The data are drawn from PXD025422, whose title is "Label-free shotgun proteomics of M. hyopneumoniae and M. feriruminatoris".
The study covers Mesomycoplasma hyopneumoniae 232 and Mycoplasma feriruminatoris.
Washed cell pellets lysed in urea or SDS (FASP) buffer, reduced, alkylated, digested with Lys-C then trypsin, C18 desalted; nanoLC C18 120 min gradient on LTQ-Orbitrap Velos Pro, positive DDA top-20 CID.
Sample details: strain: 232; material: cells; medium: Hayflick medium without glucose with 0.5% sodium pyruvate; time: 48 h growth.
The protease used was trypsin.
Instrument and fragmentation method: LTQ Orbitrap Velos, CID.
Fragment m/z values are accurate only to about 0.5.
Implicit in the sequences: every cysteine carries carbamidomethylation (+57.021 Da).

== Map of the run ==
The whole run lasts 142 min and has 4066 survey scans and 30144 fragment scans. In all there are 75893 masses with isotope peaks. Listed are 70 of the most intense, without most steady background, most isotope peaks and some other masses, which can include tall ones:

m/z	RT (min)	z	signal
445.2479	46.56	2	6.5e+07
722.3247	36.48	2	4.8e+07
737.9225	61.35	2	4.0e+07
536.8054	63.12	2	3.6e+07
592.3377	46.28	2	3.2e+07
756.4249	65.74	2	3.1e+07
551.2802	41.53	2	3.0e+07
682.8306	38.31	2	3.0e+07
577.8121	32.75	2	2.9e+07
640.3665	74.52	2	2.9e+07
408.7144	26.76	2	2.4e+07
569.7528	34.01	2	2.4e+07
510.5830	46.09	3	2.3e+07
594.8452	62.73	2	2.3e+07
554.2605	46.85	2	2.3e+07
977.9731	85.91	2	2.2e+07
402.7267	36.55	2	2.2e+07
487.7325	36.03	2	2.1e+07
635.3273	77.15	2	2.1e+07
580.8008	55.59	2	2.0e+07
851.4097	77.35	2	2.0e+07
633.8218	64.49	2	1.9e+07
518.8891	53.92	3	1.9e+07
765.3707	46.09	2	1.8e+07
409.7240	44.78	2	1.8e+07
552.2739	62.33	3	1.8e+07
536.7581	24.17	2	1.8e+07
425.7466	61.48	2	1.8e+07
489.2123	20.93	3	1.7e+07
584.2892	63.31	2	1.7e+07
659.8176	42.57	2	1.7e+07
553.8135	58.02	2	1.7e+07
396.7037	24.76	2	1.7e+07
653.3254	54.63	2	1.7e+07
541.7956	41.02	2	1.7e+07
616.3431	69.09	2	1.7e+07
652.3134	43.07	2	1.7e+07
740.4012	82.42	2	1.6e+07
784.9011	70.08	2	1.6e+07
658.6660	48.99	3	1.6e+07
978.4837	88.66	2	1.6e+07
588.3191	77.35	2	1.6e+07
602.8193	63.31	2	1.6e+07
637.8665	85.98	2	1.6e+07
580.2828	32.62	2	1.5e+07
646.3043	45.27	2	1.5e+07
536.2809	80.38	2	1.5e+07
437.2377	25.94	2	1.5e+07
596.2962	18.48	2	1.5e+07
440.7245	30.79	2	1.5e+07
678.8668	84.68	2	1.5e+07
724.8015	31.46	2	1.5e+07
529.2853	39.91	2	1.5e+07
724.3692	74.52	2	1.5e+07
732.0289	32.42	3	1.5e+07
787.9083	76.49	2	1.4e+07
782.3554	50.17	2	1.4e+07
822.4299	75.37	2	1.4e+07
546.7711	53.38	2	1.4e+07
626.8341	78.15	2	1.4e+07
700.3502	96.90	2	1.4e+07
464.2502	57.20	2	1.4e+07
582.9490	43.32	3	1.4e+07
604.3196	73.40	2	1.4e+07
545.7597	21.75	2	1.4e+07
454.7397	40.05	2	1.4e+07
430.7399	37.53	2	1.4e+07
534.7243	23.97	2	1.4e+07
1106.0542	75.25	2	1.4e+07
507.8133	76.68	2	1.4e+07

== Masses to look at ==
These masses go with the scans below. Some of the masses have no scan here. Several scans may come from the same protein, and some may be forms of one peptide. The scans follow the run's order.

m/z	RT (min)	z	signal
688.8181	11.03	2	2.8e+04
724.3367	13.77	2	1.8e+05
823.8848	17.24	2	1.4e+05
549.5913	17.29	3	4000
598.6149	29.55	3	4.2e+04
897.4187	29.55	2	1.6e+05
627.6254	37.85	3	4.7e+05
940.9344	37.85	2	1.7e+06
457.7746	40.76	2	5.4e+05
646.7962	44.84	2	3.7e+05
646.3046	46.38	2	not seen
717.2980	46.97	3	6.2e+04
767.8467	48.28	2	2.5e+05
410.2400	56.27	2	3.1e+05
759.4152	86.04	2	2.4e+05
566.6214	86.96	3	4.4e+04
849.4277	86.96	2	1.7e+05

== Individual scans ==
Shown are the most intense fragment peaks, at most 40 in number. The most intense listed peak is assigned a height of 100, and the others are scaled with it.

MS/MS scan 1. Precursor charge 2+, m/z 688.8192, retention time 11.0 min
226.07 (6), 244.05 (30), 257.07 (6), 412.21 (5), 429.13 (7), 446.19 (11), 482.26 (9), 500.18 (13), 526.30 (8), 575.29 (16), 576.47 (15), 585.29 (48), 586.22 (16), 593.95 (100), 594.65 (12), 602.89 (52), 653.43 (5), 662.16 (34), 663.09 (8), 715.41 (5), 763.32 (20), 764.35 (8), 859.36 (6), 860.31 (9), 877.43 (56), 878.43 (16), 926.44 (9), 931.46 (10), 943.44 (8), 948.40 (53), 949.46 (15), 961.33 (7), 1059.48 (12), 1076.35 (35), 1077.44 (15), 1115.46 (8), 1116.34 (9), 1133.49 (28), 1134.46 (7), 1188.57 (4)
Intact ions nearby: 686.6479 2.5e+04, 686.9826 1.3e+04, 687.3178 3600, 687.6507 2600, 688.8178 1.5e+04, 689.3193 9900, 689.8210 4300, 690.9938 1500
Annotation:
* 244.05 = y2+ +PK
* 446.19 = y4+ +SD
* 575.29 = y5+ +E
* 662.16 = y6+ +S
* 763.32 = y7+ +T
* 877.43 = y8+ +N
* 948.40 = y9+ +A
* 1076.35 = y10+ +Q
* 602.89 = y11++ +Q
* 500.18 = b5+
* 715.41 = b7+ +NT
* 931.46 = b9+ +SE
* 1133.49 = b11+ +SD
* 226.07 = y2-H2O+
* 859.36 = y8-H2O+
* 860.31 = y8-NH3+
* 1059.48 = y10-NH3+
* 593.95 = y11-H2O++
* 412.21 = b4-NH3+
* 482.26 = b5-H2O+
* 1115.46 = b11-H2O+
* 1116.34 = b11-NH3+
* 663.09 = y6+ isotope
* 764.35 = y7+ isotope
* 878.43 = y8+ isotope
* 949.46 = y9+ isotope
* 1077.44 = y10+ isotope
* 1134.46 = b11+ isotope
Top candidate: TAQQANTSESDPK [0.99]

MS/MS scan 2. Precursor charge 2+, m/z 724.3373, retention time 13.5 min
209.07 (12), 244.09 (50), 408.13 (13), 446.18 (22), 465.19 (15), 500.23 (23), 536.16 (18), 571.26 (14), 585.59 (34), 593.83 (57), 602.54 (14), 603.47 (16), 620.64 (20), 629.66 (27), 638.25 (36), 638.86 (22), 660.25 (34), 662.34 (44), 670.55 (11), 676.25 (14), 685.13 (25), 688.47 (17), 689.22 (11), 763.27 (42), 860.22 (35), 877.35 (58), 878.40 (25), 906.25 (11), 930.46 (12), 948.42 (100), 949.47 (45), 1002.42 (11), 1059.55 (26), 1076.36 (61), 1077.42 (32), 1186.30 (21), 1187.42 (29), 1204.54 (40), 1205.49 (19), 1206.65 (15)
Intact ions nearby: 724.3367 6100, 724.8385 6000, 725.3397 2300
Relative to scan 1, the neutral mass is about 71.04 Da heavier. Shared peaks include that scan's y4+, y6+, y7+, y8+, y9+ and y10+. Shifted by that mass, divided by the ion's charge: scan 1's b5+ to 571.26 (b6+ here), b9+ to 1002.42 (b10+ here), y11++ to 638.25 (y12++ here).
Annotation:
* 446.18 = y4+
* 662.34 = y6+ +SE
* 763.27 = y7+ +T
* 877.35 = y8+ +N
* 948.42 = y9+ +A
* 1076.36 = y10+ +Q
* 1204.54 = y11+ +Q
* 638.25 = y12++ +A
* 500.23 = b5+
* 571.26 = b6+ +A
* 1002.42 = b10+
* 930.46 = y9-H2O+
* 1187.42 = b12-NH3+
* 244.09 = y2+ or b3+
* 878.40 = y8+ isotope
* 949.47 = y9+ isotope
* 1077.42 = y10+ isotope
* 1205.49 = y11+ isotope
Top candidate: ATAQQANTSESDPK [0.99]

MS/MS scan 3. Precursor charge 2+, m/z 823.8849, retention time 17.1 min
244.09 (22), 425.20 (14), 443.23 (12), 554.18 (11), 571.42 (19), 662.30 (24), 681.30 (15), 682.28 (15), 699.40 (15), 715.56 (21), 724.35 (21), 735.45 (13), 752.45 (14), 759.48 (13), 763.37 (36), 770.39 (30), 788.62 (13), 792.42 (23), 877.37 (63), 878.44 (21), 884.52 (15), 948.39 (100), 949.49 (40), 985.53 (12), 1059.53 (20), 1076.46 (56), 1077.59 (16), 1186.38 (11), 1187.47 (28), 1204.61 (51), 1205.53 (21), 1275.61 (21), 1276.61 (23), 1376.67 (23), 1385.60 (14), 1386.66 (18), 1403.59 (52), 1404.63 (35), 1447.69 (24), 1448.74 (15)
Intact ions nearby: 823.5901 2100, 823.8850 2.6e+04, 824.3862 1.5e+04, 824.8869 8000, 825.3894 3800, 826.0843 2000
Compared with scan 2, this peptide measures about 199.10 Da heavier. Recurring here: that scan's y6+, y7+, y8+, y9+, y10+ and y11+. Moved by the same mass: that scan's b5+ to 699.40 (b7+ here), b6+ to 770.39 (b8+ here).
Annotation:
* 244.09 = y2+ +PK
* 662.30 = y6+
* 763.37 = y7+ +T
* 877.37 = y8+ +N
* 948.39 = y9+ +A
* 1076.46 = y10+ +Q
* 1204.61 = y11+ +Q
* 1275.61 = y12+ +A
* 1376.67 = y13+ +T
* 1447.69 = y14+ +A
* 724.35 = y14++
* 788.62 = y15++ +Q
* 443.23 = b5+
* 571.42 = b6+ +Q
* 699.40 = b7+ +Q
* 770.39 = b8+ +A
* 884.52 = b9+ +N
* 985.53 = b10+ +T
* 1403.59 = b14+
* 1059.53 = y10-NH3+
* 1187.47 = y11-NH3+
* 715.56 = y14-H2O++
* 425.20 = b5-H2O+
* 554.18 = b6-NH3+
* 681.30 = b7-H2O+
* 682.28 = b7-NH3+
* 752.45 = b8-H2O+
* 1385.60 = b14-H2O+
* 1386.66 = b14-NH3+
* 878.44 = y8+ isotope
* 949.49 = y9+ isotope
* 1077.59 = y10+ isotope
* 1205.53 = y11+ isotope
* 1404.63 = b14+ isotope
* 1448.74 = y14+ isotope
Top candidate: AQATAQQANTSESDPK [0.99]

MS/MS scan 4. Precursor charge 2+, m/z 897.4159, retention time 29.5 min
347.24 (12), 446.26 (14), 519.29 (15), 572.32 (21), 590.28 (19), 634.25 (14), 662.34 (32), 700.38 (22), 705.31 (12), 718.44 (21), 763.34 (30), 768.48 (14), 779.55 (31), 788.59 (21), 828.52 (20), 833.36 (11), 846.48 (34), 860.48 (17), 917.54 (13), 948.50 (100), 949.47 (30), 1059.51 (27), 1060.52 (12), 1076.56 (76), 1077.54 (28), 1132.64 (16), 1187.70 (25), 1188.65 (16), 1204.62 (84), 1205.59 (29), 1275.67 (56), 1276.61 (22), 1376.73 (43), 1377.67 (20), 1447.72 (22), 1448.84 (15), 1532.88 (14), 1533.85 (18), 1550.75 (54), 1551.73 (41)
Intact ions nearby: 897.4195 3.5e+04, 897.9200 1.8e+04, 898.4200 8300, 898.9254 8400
Relative to scan 3, this peptide measures about 147.06 Da heavier. Recurring here: scan 3's y7+, y9+, y10+, y11+, y12+, y13+, y14+ and y15++. Shifted by that mass: scan 3's b5+ to 590.28 (b6+ here), b6+ to 718.44 (b7+ here), b7+ to 846.48 (b8+ here), b8+ to 917.54 (b9+ here), b10+ to 1132.64 (b11+ here).
Annotation:
* 446.26 = y4+
* 662.34 = y6+ +SE
* 763.34 = y7+ +T
* 948.50 = y9+ +AN
* 1076.56 = y10+ +Q
* 1204.62 = y11+ +Q
* 1275.67 = y12+ +A
* 1376.73 = y13+ +T
* 1447.72 = y14+ +A
* 788.59 = y15++ +Q
* 347.24 = b3+ +FAQ
* 519.29 = b5+ +AT
* 590.28 = b6+ +A
* 718.44 = b7+ +Q
* 846.48 = b8+ +Q
* 917.54 = b9+ +A
* 1132.64 = b11+ +NT
* 1550.75 = b15+
* 860.48 = y8-NH3+
* 1059.51 = y10-NH3+
* 779.55 = y15-H2O++
* 572.32 = b6-H2O+
* 700.38 = b7-H2O+
* 828.52 = b8-H2O+
* 949.47 = y9+ isotope
* 1060.52 = y10-NH3+ isotope
* 1077.54 = y10+ isotope
* 1205.59 = y11+ isotope
* 1276.61 = y12+ isotope
* 1377.67 = y13+ isotope
* 1448.84 = y14+ isotope
* 1551.73 = b15+ isotope
Top candidate: FAQATAQQANTSESDPK [0.99]

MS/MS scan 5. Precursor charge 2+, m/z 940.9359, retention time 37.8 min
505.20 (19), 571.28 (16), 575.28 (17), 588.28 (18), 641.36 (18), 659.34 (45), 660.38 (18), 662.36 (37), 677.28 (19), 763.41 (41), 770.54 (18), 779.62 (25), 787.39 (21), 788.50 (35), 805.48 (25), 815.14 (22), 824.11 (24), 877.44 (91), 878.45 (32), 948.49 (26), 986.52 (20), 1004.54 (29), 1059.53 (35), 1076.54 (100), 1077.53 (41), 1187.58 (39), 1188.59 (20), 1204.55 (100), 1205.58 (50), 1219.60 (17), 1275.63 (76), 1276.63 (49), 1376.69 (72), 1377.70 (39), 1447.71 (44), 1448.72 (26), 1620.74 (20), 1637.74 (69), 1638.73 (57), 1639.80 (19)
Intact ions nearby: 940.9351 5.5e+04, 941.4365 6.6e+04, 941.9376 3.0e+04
Relative to scan 4, the neutral mass is about 87.04 Da heavier. The peaks in common include that scan's y6+, y7+, y9+, y10+, y11+, y12+, y13+ and y14+. Moved by the same mass: that scan's b6+ to 677.28 (b7+ here), b7+ to 805.48 (b8+ here), b9+ to 1004.54 (b10+ here), b11+ to 1219.60 (b12+ here), b15+ to 1637.74 (b16+ here).
Annotation:
* 575.28 = y5+
* 662.36 = y6+ +S
* 763.41 = y7+ +T
* 877.44 = y8+ +N
* 948.49 = y9+ +A
* 1076.54 = y10+ +Q
* 1204.55 = y11+ +Q
* 1275.63 = y12+ +A
* 1376.69 = y13+ +T
* 1447.71 = y14+ +A
* 824.11 = y16++ +AQ
* 505.20 = b5+
* 677.28 = b7+ +TA
* 805.48 = b8+ +Q
* 1004.54 = b10+ +QA
* 1219.60 = b12+ +NT
* 1637.74 = b16+
* 1059.53 = y10-NH3+
* 1187.58 = y11-NH3+
* 779.62 = y15-H2O++
* 815.14 = y16-H2O++
* 588.28 = b6-H2O+
* 659.34 = b7-H2O+
* 787.39 = b8-H2O+
* 986.52 = b10-H2O+
* 1620.74 = b16-NH3+
* 788.50 = y15++ or b8-NH3+
* 878.45 = y8+ isotope
* 1077.53 = y10+ isotope
* 1188.59 = y11-NH3+ isotope
* 1205.58 = y11+ isotope
* 1276.63 = y12+ isotope
* 1377.70 = y13+ isotope
* 1448.72 = y14+ isotope
* 1638.73 = b16+ isotope
Top candidate: SFAQATAQQANTSESDPK [0.99]

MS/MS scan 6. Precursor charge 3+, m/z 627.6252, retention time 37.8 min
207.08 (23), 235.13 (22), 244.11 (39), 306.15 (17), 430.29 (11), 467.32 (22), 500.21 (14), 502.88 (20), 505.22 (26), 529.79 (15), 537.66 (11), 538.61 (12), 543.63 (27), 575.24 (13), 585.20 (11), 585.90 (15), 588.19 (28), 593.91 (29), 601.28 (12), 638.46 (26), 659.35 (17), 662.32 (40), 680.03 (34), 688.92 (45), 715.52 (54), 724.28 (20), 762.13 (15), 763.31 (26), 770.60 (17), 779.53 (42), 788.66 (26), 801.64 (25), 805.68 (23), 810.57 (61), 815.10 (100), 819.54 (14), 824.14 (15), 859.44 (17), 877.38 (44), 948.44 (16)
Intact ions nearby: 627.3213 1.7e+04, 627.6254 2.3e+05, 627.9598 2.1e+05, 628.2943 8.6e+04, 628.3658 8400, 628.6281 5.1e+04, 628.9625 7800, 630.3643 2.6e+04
The same neutral mass as scan 5, at another charge and at about the same time. Recurring here: scan 5's b5+, y5+, y6+, y7+, y8+, y9+ and y16++.
Annotation:
* 244.11 = y2+ +PK
* 575.24 = y5+ +ESD
* 662.32 = y6+ +S
* 763.31 = y7+ +T
* 877.38 = y8+ +N
* 948.44 = y9+ +A
* 538.61 = y10++ +Q
* 638.46 = y12++ +AQ
* 688.92 = y13++ +T
* 724.28 = y14++ +A
* 788.66 = y15++ +Q
* 824.14 = y16++ +A
* 235.13 = b2+ +SF
* 306.15 = b3+ +A
* 505.22 = b5+ +QA
* 467.32 = b9++
* 502.88 = b10++ +A
* 762.13 = b15++
* 819.54 = b16++ +D
* 529.79 = y10-H2O++
* 593.91 = y11-H2O++
* 715.52 = y14-H2O++
* 779.53 = y15-H2O++
* 588.19 = b6-H2O+
* 659.35 = b7-H2O+
* 601.28 = b12-H2O++
* 810.57 = b16-H2O++
* 207.08 = a2+
Top candidate: SFAQATAQQANTSESDPK [0.99]

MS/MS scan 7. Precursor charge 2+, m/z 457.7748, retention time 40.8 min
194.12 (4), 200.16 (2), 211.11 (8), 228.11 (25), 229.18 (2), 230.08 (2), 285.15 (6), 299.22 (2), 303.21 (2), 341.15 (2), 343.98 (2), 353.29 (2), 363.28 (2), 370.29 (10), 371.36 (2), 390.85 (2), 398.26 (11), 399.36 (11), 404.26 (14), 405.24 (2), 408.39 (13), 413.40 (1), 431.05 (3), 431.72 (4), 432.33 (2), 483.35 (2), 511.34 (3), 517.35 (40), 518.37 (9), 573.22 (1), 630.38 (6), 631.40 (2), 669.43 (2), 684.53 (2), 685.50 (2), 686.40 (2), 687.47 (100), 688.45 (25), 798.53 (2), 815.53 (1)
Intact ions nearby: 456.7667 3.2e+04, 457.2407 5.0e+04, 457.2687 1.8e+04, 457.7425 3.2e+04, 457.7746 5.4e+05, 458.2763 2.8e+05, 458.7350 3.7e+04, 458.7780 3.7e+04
Annotation:
* 303.21 = y2+ +QR
* 404.26 = y3+ +T
* 517.35 = y4+ +L
* 630.38 = y5+ +I
* 687.47 = y6+ +G
* 408.39 = y7++ +Q
* 228.11 = b2+ +VQ
* 398.26 = b4+ +GI
* 511.34 = b5+ +L
* 669.43 = y6-H2O+
* 211.11 = b2-NH3+
* 370.29 = a4+
* 405.24 = y3+ isotope
* 518.37 = y4+ isotope
* 631.40 = y5+ isotope
* 688.45 = y6+ isotope
Top candidate: VQGILTQR [0.99]

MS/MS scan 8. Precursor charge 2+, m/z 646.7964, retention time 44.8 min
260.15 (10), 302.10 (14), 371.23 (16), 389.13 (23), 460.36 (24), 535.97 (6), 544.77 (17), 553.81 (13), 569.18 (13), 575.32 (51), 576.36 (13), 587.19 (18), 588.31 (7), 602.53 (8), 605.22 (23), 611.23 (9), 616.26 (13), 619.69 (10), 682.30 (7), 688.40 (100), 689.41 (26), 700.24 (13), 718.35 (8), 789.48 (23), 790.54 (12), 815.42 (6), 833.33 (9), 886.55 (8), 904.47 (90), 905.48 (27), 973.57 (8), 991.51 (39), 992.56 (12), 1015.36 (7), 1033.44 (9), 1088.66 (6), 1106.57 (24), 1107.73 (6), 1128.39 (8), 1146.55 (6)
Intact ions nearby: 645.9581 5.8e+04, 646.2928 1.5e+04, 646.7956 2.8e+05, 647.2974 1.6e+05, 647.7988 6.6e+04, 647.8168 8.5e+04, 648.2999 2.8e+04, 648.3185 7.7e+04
Annotation:
* 260.15 = y2+ +IK
* 460.36 = y4+ +AE
* 575.32 = y5+ +D
* 688.40 = y6+ +I
* 789.48 = y7+ +T
* 904.47 = y8+ +N(deam)
* 991.51 = y9+ +S
* 1106.57 = y10+ +D
* 553.81 = y10++
* 611.23 = y11++ +D
* 302.10 = b3+ +ADD
* 389.13 = b4+ +S
* 605.22 = b6+ +N(deam)T
* 718.35 = b7+ +I
* 833.33 = b8+ +D
* 1033.44 = b10+ +AE
* 1146.55 = b11+ +I
* 886.55 = y8-H2O+
* 973.57 = y9-H2O+
* 1088.66 = y10-H2O+
* 544.77 = y10-H2O++
* 602.53 = y11-H2O++
* 587.19 = b6-H2O+
* 700.24 = b7-H2O+
* 815.42 = b8-H2O+
* 1015.36 = b10-H2O+
* 1128.39 = b11-H2O+
* 371.23 = y3-H2O+ or b4-H2O+
* 576.36 = y5+ isotope
* 689.41 = y6+ isotope
* 790.54 = y7+ isotope
* 905.48 = y8+ isotope
* 992.56 = y9+ isotope
* 1107.73 = y10+ isotope
Top candidate: ADDSN(deam)TIDAEIK [0.98]

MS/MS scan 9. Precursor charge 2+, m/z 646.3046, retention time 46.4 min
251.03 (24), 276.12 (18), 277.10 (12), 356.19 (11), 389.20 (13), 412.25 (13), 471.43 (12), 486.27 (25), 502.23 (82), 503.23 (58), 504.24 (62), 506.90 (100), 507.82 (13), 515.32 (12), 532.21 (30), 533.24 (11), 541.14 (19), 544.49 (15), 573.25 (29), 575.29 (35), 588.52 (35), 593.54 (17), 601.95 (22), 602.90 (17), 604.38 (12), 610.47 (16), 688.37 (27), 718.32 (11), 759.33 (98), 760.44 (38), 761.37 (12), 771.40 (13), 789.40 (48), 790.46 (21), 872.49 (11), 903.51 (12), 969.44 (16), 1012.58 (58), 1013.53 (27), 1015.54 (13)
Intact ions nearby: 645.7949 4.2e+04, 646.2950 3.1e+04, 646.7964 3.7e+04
Compared with scan 8, this peptide measures about 0.98 Da lighter. The peaks in common include that scan's y5+, y6+ and y7+.
Annotation:
* 575.29 = y5+
* 688.37 = y6+ +I
* 789.40 = y7+ +T
* 903.51 = y8+ +N
* 604.38 = b6+
* 771.40 = y7-H2O+
* 486.27 = b5-NH3+
* 389.20 = y3+ or b4+
* 790.46 = y7+ isotope
Top candidate: ADDSNTIDAEIK [0.99]

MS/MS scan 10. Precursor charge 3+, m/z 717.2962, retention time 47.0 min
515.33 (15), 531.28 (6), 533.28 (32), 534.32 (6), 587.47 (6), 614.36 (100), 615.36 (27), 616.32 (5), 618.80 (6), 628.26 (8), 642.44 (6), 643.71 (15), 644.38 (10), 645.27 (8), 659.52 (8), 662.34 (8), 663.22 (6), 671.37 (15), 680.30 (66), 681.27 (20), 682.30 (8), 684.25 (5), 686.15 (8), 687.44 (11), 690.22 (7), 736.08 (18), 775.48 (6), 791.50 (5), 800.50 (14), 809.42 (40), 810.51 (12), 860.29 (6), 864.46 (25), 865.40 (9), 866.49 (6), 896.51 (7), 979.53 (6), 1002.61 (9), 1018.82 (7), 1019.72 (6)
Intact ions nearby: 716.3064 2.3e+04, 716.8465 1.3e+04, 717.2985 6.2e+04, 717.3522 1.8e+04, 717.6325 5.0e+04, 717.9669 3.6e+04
Annotation: none
Top candidate: unidentified

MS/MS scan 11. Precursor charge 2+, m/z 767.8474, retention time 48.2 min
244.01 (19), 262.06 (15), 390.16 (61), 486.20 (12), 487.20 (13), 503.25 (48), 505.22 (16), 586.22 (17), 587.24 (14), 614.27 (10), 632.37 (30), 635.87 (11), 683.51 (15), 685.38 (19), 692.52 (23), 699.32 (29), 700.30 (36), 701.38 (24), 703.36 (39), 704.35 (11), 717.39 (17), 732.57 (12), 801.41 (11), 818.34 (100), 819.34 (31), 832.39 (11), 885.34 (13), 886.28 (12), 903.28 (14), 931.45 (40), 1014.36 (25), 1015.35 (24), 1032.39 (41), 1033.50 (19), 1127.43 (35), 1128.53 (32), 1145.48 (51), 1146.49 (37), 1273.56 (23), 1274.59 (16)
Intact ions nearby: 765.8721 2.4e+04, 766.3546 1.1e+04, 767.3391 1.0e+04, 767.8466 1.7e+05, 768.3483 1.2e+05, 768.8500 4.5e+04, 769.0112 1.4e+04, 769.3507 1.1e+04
Annotation:
* 262.06 = y2+ +QD
* 390.16 = y3+ +K
* 503.25 = y4+ +I
* 632.37 = y5+ +E
* 703.36 = y6+ +A
* 818.34 = y7+ +D
* 931.45 = y8+ +I
* 732.57 = y13++
* 717.39 = b7+
* 832.39 = b8+ +D
* 903.28 = b9+ +A
* 1145.48 = b11+ +EI
* 1273.56 = b12+ +K
* 244.01 = y2-H2O+
* 614.27 = y5-H2O+
* 685.38 = y6-H2O+
* 801.41 = y7-NH3+
* 586.22 = b6-H2O+
* 699.32 = b7-H2O+
* 700.30 = b7-NH3+
* 885.34 = b9-H2O+
* 1014.36 = b10-H2O+
* 1127.43 = b11-H2O+
* 486.20 = b5-NH3+ or y4-NH3+
* 1032.39 = b10+ or y9+
* 704.35 = y6+ isotope
* 819.34 = y7+ isotope
* 1274.59 = b12+ isotope
Top candidate: ADDSNTIDAEIKQD [0.99]

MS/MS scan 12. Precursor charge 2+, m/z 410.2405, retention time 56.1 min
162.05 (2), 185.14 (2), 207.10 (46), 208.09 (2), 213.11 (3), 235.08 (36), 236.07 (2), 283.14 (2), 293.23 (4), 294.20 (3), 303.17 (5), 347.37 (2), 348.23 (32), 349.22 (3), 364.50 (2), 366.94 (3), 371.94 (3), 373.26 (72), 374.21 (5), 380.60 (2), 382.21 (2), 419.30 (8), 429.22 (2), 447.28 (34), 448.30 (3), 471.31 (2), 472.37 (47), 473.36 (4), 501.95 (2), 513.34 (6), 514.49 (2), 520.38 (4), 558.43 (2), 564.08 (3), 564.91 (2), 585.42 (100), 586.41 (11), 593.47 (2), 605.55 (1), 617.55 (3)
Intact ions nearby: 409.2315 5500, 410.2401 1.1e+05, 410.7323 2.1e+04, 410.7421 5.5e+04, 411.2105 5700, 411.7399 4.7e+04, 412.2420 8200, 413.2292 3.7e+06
Annotation:
* 373.26 = y3+ +PTR
* 472.37 = y4+ +V
* 585.42 = y5+ +L
* 293.23 = y5++
* 366.94 = y6++ +F
* 235.08 = b2+ +SF
* 348.23 = b3+ +L
* 447.28 = b4+ +V
* 207.10 = a2+
* 419.30 = a4+
* 374.21 = y3+ isotope
* 448.30 = b4+ isotope
* 473.36 = y4+ isotope
* 586.41 = y5+ isotope
Top candidate: SFLVPTR [0.90]

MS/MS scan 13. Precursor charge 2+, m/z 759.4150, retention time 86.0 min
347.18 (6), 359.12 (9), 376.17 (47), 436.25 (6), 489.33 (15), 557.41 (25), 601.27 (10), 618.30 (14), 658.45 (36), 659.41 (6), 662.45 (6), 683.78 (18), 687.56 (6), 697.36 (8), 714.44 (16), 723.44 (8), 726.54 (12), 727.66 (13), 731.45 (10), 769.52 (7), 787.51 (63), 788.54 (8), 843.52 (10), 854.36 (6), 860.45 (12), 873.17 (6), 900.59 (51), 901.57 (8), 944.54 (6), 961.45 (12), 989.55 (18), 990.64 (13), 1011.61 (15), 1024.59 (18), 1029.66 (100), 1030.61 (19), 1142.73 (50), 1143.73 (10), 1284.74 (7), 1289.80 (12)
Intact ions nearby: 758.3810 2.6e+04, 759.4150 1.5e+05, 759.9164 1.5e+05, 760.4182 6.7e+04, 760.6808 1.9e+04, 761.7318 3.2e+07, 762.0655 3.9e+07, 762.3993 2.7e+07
Annotation:
* 347.18 = y3+ +LSK
* 557.41 = y5+ +PI
* 658.45 = y6+ +T
* 787.51 = y7+ +E
* 900.59 = y8+ +I
* 1029.66 = y9+ +E
* 1142.73 = y10+ +I
* 1289.80 = y11+ +F
* 376.17 = b3+ +NNF
* 489.33 = b4+ +I
* 618.30 = b5+ +E
* 731.45 = b6+ +I
* 860.45 = b7+ +E
* 961.45 = b8+ +T
* 1284.74 = b11+ +PIL
* 769.52 = y7-H2O+
* 1011.61 = y9-H2O+
* 359.12 = b3-NH3+
* 601.27 = b5-NH3+
* 714.44 = b6-NH3+
* 843.52 = b7-NH3+
* 944.54 = b8-NH3+
* 659.41 = y6+ isotope
* 788.54 = y7+ isotope
* 901.57 = y8+ isotope
* 1030.61 = y9+ isotope
* 1143.73 = y10+ isotope
Top candidate: NNFIEIETPILSK [0.99]

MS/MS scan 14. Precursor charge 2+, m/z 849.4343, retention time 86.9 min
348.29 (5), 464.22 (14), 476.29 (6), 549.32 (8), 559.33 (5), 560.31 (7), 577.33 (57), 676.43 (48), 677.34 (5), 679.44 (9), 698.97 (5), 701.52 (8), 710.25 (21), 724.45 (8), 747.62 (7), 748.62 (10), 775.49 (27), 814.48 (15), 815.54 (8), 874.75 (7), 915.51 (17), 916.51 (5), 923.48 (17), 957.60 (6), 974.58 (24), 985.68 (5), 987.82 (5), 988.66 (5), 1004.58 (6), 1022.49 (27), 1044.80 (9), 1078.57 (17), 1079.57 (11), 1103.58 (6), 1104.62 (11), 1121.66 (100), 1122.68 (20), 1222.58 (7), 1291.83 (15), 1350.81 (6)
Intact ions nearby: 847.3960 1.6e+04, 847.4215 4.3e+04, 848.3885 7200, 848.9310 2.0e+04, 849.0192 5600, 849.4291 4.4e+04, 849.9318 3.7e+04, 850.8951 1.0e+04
Annotation:
* 348.29 = y3+ +NSK
* 476.29 = y4+ +Q
* 676.43 = y6+ +VT
* 775.49 = y7+ +V
* 974.58 = y9+ +QA
* 1121.66 = y10+ +F
* 1291.83 = y12+ +GI
* 464.22 = b4+
* 724.45 = b6+ +IF
* 923.48 = b8+ +QA
* 1022.49 = b9+ +V
* 1222.58 = b11+ +VT
* 1350.81 = b12+ +Q
* 957.60 = y9-NH3+
* 701.52 = y13-H2O++
* 1004.58 = b9-H2O+
* 549.32 = a5+
* 577.33 = y5+ or b5+
* 1104.62 = b10-NH3+ or y10-NH3+
* 677.34 = y6+ isotope
* 1122.68 = y10+ isotope
Top candidate: DYQGIFQAVVTQNSK [0.90]

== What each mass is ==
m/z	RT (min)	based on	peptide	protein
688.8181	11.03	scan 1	TAQQANTSESDPK	dnaK
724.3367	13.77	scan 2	ATAQQANTSESDPK	dnaK
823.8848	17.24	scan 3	AQATAQQANTSESDPK	dnaK
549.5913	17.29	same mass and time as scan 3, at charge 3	AQATAQQANTSESDPK	dnaK
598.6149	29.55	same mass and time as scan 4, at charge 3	FAQATAQQANTSESDPK	dnaK
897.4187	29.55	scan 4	FAQATAQQANTSESDPK	dnaK
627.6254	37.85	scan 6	SFAQATAQQANTSESDPK	dnaK
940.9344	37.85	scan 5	SFAQATAQQANTSESDPK	dnaK
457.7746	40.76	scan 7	VQGILTQR	aspS
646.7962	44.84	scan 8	ADDSN(deam)TIDAEIK	dnaK
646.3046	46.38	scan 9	ADDSNTIDAEIK	dnaK
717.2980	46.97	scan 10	no label	-
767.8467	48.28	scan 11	ADDSNTIDAEIKQD	dnaK
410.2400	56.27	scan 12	SFLVPTR	aspS
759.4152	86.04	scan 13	NNFIEIETPILSK	aspS
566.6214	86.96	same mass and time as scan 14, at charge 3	DYQGIFQAVVTQNSK	aspS
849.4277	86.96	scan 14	DYQGIFQAVVTQNSK	aspS

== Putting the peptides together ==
- Scans 1, 2, 3, 4, 5, 6, 8, 9 and 11: 7 peptides of Chaperone protein DnaK (dnaK, Q49539, Mesomycoplasma hyopneumoniae). These scans cover residues 569-600 of its 600 residues.
- Scans 7, 12, 13 and 14: 4 peptides of Aspartate--tRNA ligase (aspS, Q601R4, Mesomycoplasma hyopneumoniae). These scans cover residues 40-54, 66-73, 150-162 and 170-176 of its 569 residues.